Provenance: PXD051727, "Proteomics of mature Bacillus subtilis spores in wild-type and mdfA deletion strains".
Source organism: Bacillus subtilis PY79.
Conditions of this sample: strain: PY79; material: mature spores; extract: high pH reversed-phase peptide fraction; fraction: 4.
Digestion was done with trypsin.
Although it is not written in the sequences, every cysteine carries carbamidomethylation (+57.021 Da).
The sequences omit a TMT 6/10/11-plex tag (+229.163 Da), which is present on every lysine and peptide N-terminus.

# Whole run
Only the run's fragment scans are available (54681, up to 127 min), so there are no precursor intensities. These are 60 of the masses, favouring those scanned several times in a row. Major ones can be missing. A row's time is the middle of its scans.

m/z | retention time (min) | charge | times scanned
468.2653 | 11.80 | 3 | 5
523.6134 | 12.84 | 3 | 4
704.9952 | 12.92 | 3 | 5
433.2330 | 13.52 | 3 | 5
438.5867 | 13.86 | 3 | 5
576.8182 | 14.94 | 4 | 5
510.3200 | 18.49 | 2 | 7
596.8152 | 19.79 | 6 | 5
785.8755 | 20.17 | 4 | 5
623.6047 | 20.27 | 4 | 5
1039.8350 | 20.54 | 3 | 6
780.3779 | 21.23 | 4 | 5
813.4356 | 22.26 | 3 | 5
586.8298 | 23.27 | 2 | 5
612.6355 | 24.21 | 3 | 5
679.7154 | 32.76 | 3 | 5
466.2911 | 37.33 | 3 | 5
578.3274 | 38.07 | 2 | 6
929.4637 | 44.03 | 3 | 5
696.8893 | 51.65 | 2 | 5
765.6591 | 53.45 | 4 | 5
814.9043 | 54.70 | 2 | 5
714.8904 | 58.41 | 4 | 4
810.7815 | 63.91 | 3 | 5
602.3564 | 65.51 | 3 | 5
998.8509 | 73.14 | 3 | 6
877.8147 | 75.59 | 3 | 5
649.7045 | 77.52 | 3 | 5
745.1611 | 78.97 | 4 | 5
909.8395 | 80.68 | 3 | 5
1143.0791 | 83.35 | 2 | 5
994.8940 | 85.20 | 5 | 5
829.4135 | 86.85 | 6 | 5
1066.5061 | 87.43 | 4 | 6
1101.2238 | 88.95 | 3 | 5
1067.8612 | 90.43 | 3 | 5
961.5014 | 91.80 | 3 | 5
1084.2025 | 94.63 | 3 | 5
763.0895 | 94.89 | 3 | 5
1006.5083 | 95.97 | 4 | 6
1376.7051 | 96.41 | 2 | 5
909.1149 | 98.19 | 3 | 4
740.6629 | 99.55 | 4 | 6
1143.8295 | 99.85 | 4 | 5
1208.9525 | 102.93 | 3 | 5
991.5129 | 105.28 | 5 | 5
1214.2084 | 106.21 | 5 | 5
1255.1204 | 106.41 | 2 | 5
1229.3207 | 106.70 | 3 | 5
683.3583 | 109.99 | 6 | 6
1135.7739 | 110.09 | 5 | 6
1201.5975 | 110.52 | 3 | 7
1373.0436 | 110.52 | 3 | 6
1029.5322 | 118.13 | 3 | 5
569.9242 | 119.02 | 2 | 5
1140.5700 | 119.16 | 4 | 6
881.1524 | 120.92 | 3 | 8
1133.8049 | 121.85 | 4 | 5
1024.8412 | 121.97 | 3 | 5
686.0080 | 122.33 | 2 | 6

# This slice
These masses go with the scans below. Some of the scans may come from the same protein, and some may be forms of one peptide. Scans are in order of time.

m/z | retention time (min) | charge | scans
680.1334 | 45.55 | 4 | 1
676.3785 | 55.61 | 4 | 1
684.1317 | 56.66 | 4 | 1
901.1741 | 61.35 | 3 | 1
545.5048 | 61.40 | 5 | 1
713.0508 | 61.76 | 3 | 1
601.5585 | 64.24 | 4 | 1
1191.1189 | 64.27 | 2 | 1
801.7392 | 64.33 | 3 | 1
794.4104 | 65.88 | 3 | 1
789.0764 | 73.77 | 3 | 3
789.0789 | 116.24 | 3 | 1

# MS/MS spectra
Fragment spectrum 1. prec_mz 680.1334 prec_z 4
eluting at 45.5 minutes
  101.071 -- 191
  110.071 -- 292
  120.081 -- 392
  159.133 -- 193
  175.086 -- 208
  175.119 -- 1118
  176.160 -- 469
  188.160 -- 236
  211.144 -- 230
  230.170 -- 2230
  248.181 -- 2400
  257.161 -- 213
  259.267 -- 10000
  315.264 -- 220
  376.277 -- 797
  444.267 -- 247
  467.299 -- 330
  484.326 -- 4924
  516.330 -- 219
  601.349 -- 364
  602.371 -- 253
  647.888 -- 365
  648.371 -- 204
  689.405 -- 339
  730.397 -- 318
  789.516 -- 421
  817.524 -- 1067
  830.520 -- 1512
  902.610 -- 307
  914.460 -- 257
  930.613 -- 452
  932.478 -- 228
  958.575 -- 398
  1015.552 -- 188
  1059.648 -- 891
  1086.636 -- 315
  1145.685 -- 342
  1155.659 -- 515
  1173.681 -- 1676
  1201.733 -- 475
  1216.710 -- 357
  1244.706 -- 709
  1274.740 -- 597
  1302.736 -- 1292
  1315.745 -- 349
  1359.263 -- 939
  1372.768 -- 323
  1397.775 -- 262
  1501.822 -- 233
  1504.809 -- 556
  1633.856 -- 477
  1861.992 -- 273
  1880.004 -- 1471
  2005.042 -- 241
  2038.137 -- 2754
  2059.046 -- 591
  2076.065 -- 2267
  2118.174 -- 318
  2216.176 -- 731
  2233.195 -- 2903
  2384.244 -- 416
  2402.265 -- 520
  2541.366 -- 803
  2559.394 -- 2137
Labelled peaks: immonium Q 101.071, y1 175.119, cleaved tag 230.170, y2-17 257.161, y4-17 467.299, y4 484.326, internal QKD 601.349, internal EQKD 730.397, a3 789.516, b3 817.524, a4 902.610, b4 930.613, b5 1059.648, b6 1173.681, a7 1274.740, b7 1302.736, prec^2 1359.263, y9-18 1397.775, b8 1504.809, b9 1633.856, b12-18 2216.176
Interpretation: TKEIENEW[+15.9949]EQKDPLVR
Reliability: 0.90
Could also be: -
Protein: Pyruvate dehydrogenase E1 component subunit alpha (pdhA, P21881)

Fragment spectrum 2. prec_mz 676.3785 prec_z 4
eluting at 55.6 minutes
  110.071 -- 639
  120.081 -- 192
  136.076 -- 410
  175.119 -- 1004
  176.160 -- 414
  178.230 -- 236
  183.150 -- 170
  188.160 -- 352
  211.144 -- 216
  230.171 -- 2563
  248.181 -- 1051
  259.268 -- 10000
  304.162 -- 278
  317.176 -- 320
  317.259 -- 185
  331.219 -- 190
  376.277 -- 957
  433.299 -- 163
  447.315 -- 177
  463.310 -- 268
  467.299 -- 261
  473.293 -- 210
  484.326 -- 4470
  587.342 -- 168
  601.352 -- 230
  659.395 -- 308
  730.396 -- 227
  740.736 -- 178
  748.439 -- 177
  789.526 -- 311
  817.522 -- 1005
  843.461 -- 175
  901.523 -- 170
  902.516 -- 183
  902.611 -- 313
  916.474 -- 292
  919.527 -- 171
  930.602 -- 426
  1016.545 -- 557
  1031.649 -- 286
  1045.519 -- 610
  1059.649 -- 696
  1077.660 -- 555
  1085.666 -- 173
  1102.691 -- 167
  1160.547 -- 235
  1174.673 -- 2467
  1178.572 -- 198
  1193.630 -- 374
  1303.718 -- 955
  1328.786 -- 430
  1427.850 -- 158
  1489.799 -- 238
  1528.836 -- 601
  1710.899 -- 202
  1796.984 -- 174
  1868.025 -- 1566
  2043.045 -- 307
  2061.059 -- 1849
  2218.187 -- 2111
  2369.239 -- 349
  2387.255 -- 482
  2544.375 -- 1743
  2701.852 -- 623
Relative to scan 1, the neutral mass is about 15.02 Da lighter. Shared peaks include scan 1's b3, b4, b5, y1 and y4. Shifted by that mass: that scan's b8 to 1489.799.
Labelled peaks: y1 175.119, cleaved tag 230.171, b1 331.219, y4-17 467.299, y4 484.326, internal QKD 601.352, internal EQKD 730.396, a3 789.526, b3 817.522, b15^3 843.461, a4 902.611, b4 930.602, a5 1031.649, b5 1059.649, b6 1174.673, b7 1303.718, b8 1489.799, y10 1528.836
Interpretation: TKEIEN[+0.9840]EWEQKDPLVR
Reliability: 0.99
Could also be: -
Protein: Pyruvate dehydrogenase E1 component subunit alpha (pdhA, P21881)

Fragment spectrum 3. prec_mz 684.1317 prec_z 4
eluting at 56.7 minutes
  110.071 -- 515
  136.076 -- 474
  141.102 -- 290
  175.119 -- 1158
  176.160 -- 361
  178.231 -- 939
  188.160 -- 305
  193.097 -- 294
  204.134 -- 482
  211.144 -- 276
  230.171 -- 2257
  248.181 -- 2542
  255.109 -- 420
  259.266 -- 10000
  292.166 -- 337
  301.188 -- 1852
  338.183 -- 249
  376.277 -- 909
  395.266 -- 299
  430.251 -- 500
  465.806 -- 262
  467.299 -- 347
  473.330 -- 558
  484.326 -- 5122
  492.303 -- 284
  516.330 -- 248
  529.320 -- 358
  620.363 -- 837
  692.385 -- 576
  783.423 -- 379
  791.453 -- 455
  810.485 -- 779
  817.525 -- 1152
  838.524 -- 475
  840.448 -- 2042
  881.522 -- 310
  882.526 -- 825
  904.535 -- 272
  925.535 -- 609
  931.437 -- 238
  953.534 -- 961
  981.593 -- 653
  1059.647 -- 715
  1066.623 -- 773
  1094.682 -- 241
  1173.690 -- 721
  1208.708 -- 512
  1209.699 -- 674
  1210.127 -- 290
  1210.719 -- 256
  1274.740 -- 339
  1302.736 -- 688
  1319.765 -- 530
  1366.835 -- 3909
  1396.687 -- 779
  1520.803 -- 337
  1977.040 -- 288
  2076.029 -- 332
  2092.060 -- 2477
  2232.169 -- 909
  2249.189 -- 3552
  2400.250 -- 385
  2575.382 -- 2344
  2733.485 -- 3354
Against scan 1, this peptide measures about 15.99 Da heavier. Recurring here: scan 1's b3, b5, b6, b7, y1 and y4. Shifted by that mass: that scan's b8 to 1520.803.
Labelled peaks: y1 175.119, cleaved tag 230.171, b4^2 465.806, y4-17 467.299, y4 484.326, b3 817.525, b5 1059.647, b6 1173.690, a7 1274.740, b7 1302.736, b8 1520.803, b12-18 2232.169
Interpretation: TKEIENEW[+31.9898]EQKDPLVR
Reliability: 0.90
Could also be: -
Protein: Pyruvate dehydrogenase E1 component subunit alpha (pdhA, P21881)

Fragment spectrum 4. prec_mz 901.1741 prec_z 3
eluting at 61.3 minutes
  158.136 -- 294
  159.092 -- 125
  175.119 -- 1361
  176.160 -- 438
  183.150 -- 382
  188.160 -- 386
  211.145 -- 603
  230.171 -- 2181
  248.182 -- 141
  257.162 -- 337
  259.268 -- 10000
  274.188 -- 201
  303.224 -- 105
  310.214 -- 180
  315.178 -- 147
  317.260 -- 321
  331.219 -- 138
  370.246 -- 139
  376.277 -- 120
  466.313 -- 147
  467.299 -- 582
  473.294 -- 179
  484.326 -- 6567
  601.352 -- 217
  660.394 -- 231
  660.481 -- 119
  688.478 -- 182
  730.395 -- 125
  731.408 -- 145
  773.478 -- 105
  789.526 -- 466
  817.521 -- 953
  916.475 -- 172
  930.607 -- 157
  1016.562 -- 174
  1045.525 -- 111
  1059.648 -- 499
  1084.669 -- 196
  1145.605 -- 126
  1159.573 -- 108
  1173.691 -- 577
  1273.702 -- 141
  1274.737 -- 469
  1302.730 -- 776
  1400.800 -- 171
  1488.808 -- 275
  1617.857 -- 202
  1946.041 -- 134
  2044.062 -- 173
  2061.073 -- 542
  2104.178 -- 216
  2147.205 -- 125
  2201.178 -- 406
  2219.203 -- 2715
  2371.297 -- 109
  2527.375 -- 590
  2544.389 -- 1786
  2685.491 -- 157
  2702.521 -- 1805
Against scan 2, this peptide measures about 0.98 Da lighter. Recurring here: scan 2's b1, b3, b4, b5, y1 and y4. Moved by the same mass: scan 2's b6 to 1173.691, b7 to 1302.730, b8 to 1488.808.
Labelled peaks: immonium W 159.092, y1 175.119, cleaved tag 230.171, y2-17 257.162, y2 274.188, a1 303.224, internal PLV 310.214, b1 331.219, y3-17 370.246, y4-18 466.313, y4-17 467.299, y4 484.326, internal QKD 601.352, a2 660.481, b2 688.478, internal EQKD 730.395, a3 789.526, b3 817.521, b4 930.607, b5 1059.648, y7 1084.669, b6 1173.691, a7 1274.737, b7 1302.730, b8 1488.808, b9 1617.857, b12-17 2201.178, y15 2371.297
Interpretation: TKEIENEWEQKDPLVR
Reliability: 0.99
Could also be: -
Protein: Pyruvate dehydrogenase E1 component subunit alpha (pdhA, P21881)

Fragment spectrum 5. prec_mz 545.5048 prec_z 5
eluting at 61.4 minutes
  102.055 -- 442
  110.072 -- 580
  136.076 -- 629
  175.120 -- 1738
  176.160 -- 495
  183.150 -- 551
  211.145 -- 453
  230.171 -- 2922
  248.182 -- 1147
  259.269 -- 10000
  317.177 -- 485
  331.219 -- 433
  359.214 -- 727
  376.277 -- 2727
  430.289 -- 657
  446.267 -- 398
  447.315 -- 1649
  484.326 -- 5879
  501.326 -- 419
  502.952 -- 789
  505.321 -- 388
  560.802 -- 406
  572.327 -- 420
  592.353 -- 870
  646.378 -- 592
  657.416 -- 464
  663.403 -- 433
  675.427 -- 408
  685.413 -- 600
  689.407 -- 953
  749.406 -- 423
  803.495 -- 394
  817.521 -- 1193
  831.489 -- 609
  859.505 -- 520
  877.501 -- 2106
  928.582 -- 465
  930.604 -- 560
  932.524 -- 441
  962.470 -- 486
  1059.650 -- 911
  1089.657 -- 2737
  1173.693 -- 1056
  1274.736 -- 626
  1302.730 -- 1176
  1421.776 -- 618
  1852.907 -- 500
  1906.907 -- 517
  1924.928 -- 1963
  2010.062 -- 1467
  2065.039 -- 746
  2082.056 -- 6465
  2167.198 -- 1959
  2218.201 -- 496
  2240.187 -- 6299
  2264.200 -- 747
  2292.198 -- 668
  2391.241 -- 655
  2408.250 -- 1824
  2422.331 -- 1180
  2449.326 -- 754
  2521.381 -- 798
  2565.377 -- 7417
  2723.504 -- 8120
Against scan 4, this peptide measures about 21.99 Da heavier. The peaks in common include that scan's b1, b3, b4, b5, b6, b7, y1 and y4.
Labelled peaks: immonium E 102.055, y1 175.120, cleaved tag 230.171, b1 331.219, y4 484.326, b3 817.521, b4 930.604, b5 1059.650, b6 1173.693, a7 1274.736, b7 1302.730, y9 1421.776, b12 2240.187, prec 2723.504
Interpretation: TKEIENEWEQKDPLVR and a sodium ion in place of a proton (+21.982 Da), position not fixed by the fragments
Reliability: 0.90
Could also be: -
Protein: Pyruvate dehydrogenase E1 component subunit alpha (pdhA, P21881)

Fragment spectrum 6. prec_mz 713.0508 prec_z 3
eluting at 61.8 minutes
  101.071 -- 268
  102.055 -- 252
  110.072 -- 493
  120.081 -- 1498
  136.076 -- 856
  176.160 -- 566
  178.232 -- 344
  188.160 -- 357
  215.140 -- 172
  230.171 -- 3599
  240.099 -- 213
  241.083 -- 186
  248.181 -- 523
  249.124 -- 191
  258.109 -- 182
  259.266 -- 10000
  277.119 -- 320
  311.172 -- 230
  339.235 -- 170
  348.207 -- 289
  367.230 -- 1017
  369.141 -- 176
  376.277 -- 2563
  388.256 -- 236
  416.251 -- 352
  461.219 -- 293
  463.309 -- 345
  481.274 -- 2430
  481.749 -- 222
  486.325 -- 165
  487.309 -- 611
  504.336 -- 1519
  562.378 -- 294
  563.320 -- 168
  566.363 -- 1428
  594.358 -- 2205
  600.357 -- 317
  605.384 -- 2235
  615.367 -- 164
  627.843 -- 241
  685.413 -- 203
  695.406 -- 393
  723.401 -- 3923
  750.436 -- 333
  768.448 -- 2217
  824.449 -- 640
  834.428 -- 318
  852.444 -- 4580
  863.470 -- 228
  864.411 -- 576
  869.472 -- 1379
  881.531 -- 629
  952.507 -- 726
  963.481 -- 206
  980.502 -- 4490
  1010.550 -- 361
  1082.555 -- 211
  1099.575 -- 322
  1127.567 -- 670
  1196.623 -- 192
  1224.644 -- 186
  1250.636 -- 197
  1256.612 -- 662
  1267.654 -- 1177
Labelled peaks: immonium Q 101.071, immonium E 102.055, immonium H 110.072, immonium F 120.081, immonium Y 136.076, cleaved tag 230.171, internal EQ-18 240.099, internal FE-28 249.124, internal EQ 258.109, internal FE 277.119, a1 339.235, b1 367.230, y1 376.277, b2 481.274, b6-18^2 481.749, y2-18 486.325, y2-17 487.309, y2 504.336, a3 566.363, b3 594.358, y3 605.384, a4 695.406, b4 723.401, y4-18 750.436, y4 768.448, a5 824.449, b5-18 834.428, b5 852.444, y5 881.531, a6 952.507, b6-17 963.481, b6 980.502, a7 1099.575, b7 1127.567, b8 1256.612
Interpretation: HNLEEQFEIYTQK
Reliability: 0.99
Could also be: -
Protein: Pyruvate dehydrogenase E1 component subunit alpha (pdhA, P21881)

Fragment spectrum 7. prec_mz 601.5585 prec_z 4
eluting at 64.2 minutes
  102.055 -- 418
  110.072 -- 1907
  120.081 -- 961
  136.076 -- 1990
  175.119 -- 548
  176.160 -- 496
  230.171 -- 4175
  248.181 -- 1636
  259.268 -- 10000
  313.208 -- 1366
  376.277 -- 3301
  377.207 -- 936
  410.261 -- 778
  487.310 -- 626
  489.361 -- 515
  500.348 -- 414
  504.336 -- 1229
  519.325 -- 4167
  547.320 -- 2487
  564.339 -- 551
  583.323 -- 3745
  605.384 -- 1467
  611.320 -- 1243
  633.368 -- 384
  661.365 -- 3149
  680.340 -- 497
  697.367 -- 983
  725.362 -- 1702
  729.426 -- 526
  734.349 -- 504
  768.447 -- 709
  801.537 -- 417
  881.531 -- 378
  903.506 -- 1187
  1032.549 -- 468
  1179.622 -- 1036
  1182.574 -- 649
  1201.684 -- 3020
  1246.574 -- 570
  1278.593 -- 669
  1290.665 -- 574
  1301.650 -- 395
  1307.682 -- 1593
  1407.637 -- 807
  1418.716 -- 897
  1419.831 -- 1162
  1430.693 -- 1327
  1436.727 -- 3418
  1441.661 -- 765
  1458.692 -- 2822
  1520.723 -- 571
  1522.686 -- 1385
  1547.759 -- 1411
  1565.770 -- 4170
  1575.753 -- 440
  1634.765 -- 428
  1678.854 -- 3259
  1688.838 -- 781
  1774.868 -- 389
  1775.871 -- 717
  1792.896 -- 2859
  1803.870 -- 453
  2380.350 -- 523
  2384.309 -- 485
Relative to scan 6, the neutral mass is about 266.07 Da heavier. Shared peaks include that scan's y1, y2, y3, y4 and y5. Shifted by that mass: that scan's b8 to 1522.686 (b10 here).
Labelled peaks: immonium E 102.055, immonium H 110.072, immonium F 120.081, immonium Y 136.076, cleaved tag 230.171, y1 376.277, b1 377.207, b2-64 410.261, y2-17 487.310, y2 504.336, b3-64 547.320, a3 583.323, y3 605.384, b3 611.320, b4-64 661.365, a4 697.367, b4 725.362, y4 768.447, y5 881.531, y6 1032.549, y7 1179.622, y8-17 1290.665, y8 1307.682, y9-18 1418.716, y9 1436.727, b10-64 1458.692, b10 1522.686, y10-18 1547.759, y10 1565.770, y11 1678.854, y12-17 1775.871, y12 1792.896
Interpretation: M[+15.9949]PHNLEEQFEIYTQK plus a sodium ion in place of a proton (+21.982 Da), site not determined
Reliability: 0.90
Could also be: -
Protein: Pyruvate dehydrogenase E1 component subunit alpha (pdhA, P21881)

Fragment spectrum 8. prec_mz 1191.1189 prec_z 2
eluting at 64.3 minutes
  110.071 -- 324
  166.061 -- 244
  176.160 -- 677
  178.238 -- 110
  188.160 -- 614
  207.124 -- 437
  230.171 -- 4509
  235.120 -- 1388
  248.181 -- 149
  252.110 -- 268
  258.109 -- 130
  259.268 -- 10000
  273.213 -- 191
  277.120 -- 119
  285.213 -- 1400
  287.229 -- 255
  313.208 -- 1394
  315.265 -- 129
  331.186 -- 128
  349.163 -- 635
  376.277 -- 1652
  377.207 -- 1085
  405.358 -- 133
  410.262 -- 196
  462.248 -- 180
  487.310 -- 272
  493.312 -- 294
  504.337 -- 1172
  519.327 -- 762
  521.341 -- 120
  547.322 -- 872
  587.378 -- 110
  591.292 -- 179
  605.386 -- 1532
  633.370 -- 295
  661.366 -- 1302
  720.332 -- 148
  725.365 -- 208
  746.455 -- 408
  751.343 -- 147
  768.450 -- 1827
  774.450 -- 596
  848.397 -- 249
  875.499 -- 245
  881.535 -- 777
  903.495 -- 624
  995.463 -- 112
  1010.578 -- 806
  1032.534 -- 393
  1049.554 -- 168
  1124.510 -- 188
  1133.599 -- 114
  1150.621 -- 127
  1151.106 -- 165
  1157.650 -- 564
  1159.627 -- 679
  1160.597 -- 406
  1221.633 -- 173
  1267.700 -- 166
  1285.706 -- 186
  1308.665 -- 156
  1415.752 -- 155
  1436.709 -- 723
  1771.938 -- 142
Against scan 7, this peptide measures about 21.98 Da lighter. Shared peaks include that scan's b1, b4, y1, y2, y3, y4 and y5. Moved by the same mass: that scan's y6 to 1010.578, y7 to 1157.650, y8 to 1285.706.
Labelled peaks: immonium H 110.071, cleaved tag 230.171, internal PHN 349.163, y1 376.277, b1 377.207, b2-64 410.262, internal PHNL 462.248, y2-17 487.310, y2 504.337, b3-64 547.322, y3-18 587.378, internal PHNLE 591.292, y3 605.386, b4-64 661.366, internal PHNLEE 720.332, b4 725.365, y4 768.450, b5-64 774.450, y5 881.535, b6-64 903.495, y6 1010.578, b7-64 1032.534, y7 1157.650, b8-64 1160.597, y8-18 1267.700, y8 1285.706, b10-64 1436.709
Interpretation: M[+15.9949]PHNLEEQFEIYTQK
Reliability: 0.99
Could also be: -
Protein: Pyruvate dehydrogenase E1 component subunit alpha (pdhA, P21881)

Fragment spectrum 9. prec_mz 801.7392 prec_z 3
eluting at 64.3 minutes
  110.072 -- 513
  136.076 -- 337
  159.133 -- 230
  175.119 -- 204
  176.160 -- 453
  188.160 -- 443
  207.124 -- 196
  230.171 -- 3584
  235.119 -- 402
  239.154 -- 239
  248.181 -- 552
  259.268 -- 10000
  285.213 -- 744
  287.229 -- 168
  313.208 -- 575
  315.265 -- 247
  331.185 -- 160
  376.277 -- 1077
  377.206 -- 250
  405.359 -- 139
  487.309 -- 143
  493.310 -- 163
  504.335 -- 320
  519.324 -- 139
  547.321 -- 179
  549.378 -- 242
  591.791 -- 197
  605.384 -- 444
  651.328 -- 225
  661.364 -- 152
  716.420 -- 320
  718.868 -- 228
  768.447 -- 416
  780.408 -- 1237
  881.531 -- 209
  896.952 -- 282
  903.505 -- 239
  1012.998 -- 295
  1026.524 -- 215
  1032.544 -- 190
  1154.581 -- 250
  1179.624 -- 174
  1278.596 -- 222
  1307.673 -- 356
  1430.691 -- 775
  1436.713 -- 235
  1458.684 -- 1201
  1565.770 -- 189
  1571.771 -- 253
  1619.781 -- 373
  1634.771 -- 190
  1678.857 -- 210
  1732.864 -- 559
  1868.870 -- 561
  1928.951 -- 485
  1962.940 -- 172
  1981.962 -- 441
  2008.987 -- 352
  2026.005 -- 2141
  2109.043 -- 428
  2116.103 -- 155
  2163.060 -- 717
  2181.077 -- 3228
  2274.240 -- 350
Labelled peaks: immonium H 110.072, immonium Y 136.076, cleaved tag 230.171, y1 376.277, b1 377.206, y2-17 487.309, y2 504.335, b3-64 547.321, y3 605.384, b4-64 661.364, y9^2 718.868, y4 768.447, prec-64^3 780.408, y5 881.531, y12^2 896.952, y7 1179.624, y8 1307.673, b10-64 1458.684, y10 1565.770, b11-64 1571.771, y11 1678.857, y14-18 2008.987
Interpretation: M[+15.9949]PHNLEEQFEIYTQK with a sodium ion in place of a proton (+21.982 Da) (unlocalised)
Reliability: 0.40
Could also be: something else (0.60)
Protein: Pyruvate dehydrogenase E1 component subunit alpha (pdhA, P21881), if the peptide is right

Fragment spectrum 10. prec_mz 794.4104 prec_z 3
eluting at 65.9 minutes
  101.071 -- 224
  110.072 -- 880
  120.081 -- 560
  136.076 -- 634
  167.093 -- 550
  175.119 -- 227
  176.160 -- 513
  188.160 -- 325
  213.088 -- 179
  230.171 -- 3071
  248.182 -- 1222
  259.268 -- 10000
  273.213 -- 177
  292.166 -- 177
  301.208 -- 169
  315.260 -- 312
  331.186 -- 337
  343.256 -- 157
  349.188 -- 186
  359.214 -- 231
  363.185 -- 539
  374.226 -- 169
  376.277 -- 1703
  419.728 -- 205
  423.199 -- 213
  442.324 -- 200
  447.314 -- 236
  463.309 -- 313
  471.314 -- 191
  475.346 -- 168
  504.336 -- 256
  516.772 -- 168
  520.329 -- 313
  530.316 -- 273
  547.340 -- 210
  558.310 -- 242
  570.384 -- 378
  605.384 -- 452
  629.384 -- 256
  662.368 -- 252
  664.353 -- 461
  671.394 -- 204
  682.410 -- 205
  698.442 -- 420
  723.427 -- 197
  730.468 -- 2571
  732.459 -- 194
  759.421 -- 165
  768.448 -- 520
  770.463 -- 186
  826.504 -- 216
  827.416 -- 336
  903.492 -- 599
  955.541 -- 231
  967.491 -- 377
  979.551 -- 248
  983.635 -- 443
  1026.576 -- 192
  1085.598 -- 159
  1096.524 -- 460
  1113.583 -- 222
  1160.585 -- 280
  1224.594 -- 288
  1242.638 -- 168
The same neutral mass as scan 8, in a different charge state, but 2 min later. The peaks in common include scan 8's y1, y2, y3 and y4.
Labelled peaks: immonium Q 101.071, immonium H 110.072, immonium F 120.081, immonium Y 136.076, cleaved tag 230.171, b4^2 363.185, y1 376.277, b5^2 419.728, y2 504.336, y3 605.384, y4 768.448, b6-64 903.492, b6 967.491, b7 1096.524, b8 1224.594
Interpretation: M[+15.9949]PHNLEEQFEIYTQK
Reliability: 0.99
Could also be: -
Protein: Pyruvate dehydrogenase E1 component subunit alpha (pdhA, P21881)

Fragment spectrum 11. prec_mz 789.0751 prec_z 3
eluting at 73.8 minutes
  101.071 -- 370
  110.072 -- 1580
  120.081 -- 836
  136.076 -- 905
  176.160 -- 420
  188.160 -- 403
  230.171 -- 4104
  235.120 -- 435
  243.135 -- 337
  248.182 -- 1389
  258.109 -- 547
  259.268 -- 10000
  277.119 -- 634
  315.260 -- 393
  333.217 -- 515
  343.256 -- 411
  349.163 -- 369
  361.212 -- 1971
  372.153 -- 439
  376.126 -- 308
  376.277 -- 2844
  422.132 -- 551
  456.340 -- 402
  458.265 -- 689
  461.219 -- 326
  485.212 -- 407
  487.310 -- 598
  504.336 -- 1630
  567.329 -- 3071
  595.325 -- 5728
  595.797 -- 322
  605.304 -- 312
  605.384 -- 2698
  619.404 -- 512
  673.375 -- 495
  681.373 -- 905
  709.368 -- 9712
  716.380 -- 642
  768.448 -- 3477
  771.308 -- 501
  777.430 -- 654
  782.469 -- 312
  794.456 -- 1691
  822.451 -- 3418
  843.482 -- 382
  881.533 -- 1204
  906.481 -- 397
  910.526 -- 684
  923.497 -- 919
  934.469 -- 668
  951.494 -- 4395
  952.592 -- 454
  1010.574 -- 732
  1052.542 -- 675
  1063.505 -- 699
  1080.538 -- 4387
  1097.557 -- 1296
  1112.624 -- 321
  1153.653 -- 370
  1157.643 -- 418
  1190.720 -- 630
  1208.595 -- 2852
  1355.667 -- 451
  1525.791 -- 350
Compared with scan 10, the neutral mass is about 16.01 Da lighter. Shared peaks include scan 10's y1, y2, y3 and y4. Shifted by that mass: that scan's b6 to 951.494, b7 to 1080.538, b8 to 1208.595.
Labelled peaks: immonium Q 101.071, immonium H 110.072, immonium F 120.081, immonium Y 136.076, cleaved tag 230.171, internal PH 235.120, internal LE 243.135, internal EQ 258.109, internal FE 277.119, a1 333.217, internal PHN 349.163, b1 361.212, y1 376.277, b2 458.265, y2-17 487.310, y2 504.336, a3 567.329, b3 595.325, b8-18^2 595.797, y3 605.384, a4 681.373, b4 709.368, y4 768.448, a5 794.456, b5 822.451, y5 881.533, a6 923.497, b6-17 934.469, b6 951.494, y6 1010.574, a7 1052.542, b7-17 1063.505, b7 1080.538, y7 1157.643, b8 1208.595, b9 1355.667, y10-18 1525.791
Interpretation: MPHNLEEQFEIYTQK
Reliability: 0.90
Could also be: -
Protein: Pyruvate dehydrogenase E1 component subunit alpha (pdhA, P21881)

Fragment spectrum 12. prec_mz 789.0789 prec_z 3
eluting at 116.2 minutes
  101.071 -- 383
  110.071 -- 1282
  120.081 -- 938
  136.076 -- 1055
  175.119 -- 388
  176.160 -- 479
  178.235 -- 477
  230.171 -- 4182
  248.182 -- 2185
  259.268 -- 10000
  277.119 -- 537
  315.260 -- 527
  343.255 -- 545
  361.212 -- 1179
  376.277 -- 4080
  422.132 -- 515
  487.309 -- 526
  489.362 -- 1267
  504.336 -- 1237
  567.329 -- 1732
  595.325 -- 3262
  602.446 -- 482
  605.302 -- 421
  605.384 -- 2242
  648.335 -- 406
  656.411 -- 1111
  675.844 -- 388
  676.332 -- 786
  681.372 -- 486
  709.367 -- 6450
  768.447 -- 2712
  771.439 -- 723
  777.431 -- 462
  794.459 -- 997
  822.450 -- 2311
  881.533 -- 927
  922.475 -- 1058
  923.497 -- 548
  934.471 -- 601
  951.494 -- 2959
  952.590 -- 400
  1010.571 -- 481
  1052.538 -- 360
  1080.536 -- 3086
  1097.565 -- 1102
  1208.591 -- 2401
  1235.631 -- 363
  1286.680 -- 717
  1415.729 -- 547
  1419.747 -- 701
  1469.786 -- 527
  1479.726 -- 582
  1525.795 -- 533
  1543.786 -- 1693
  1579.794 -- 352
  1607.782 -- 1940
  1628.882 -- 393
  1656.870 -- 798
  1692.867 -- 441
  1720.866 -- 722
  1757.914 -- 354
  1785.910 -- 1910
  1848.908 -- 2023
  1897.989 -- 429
Same precursor as scan 11, but 42 min later. Recurring here: that scan's b7, b8, y1, y2, y3, y4, y5 and y6.
Labelled peaks: immonium Q 101.071, immonium H 110.071, immonium F 120.081, immonium Y 136.076, cleaved tag 230.171, internal FE 277.119, b1 361.212, y1 376.277, y2-17 487.309, y2 504.336, a3 567.329, b3 595.325, y3 605.384, a4 681.372, b4 709.367, y4 768.447, a5 794.459, b5 822.450, y5 881.533, a6 923.497, b6-17 934.471, b6 951.494, y6 1010.571, a7 1052.538, b7 1080.536, b8 1208.591, y10 1543.786, b11-18 1579.794, y11 1656.870
Interpretation: MPHNLEEQFEIYTQK
Reliability: 0.99
Could also be: -
Protein: Pyruvate dehydrogenase E1 component subunit alpha (pdhA, P21881)

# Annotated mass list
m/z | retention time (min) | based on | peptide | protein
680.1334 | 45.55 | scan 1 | TKEIENEW[+15.9949]EQKDPLVR | pdhA
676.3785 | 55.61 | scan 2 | TKEIEN[+0.9840]EWEQKDPLVR | pdhA
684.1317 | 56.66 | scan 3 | TKEIENEW[+31.9898]EQKDPLVR | pdhA
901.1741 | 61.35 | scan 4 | TKEIENEWEQKDPLVR | pdhA
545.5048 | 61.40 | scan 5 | TKEIENEWEQKDPLVR, carrying a sodium ion in place of a proton (+21.982 Da) at an undetermined site | pdhA
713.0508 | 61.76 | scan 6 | HNLEEQFEIYTQK | pdhA
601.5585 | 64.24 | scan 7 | M[+15.9949]PHNLEEQFEIYTQK plus a sodium ion in place of a proton (+21.982 Da), site not determined | pdhA
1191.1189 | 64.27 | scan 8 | M[+15.9949]PHNLEEQFEIYTQK | pdhA
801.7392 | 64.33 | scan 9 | M[+15.9949]PHNLEEQFEIYTQK with a sodium ion in place of a proton (+21.982 Da); the site is not settled (only a guess) | pdhA, if the peptide is right
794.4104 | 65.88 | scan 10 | M[+15.9949]PHNLEEQFEIYTQK | pdhA
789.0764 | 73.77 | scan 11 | MPHNLEEQFEIYTQK | pdhA
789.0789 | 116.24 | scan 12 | MPHNLEEQFEIYTQK | pdhA

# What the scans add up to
- Scans 1, 2, 3, 4, 5, 6, 7, 8, 10, 11 and 12: 3 peptides of Pyruvate dehydrogenase E1 component subunit alpha (pdhA, P21881). These scans cover residues 286-301 and 354-368 of its 371 residues. Scan 9 may belong here too.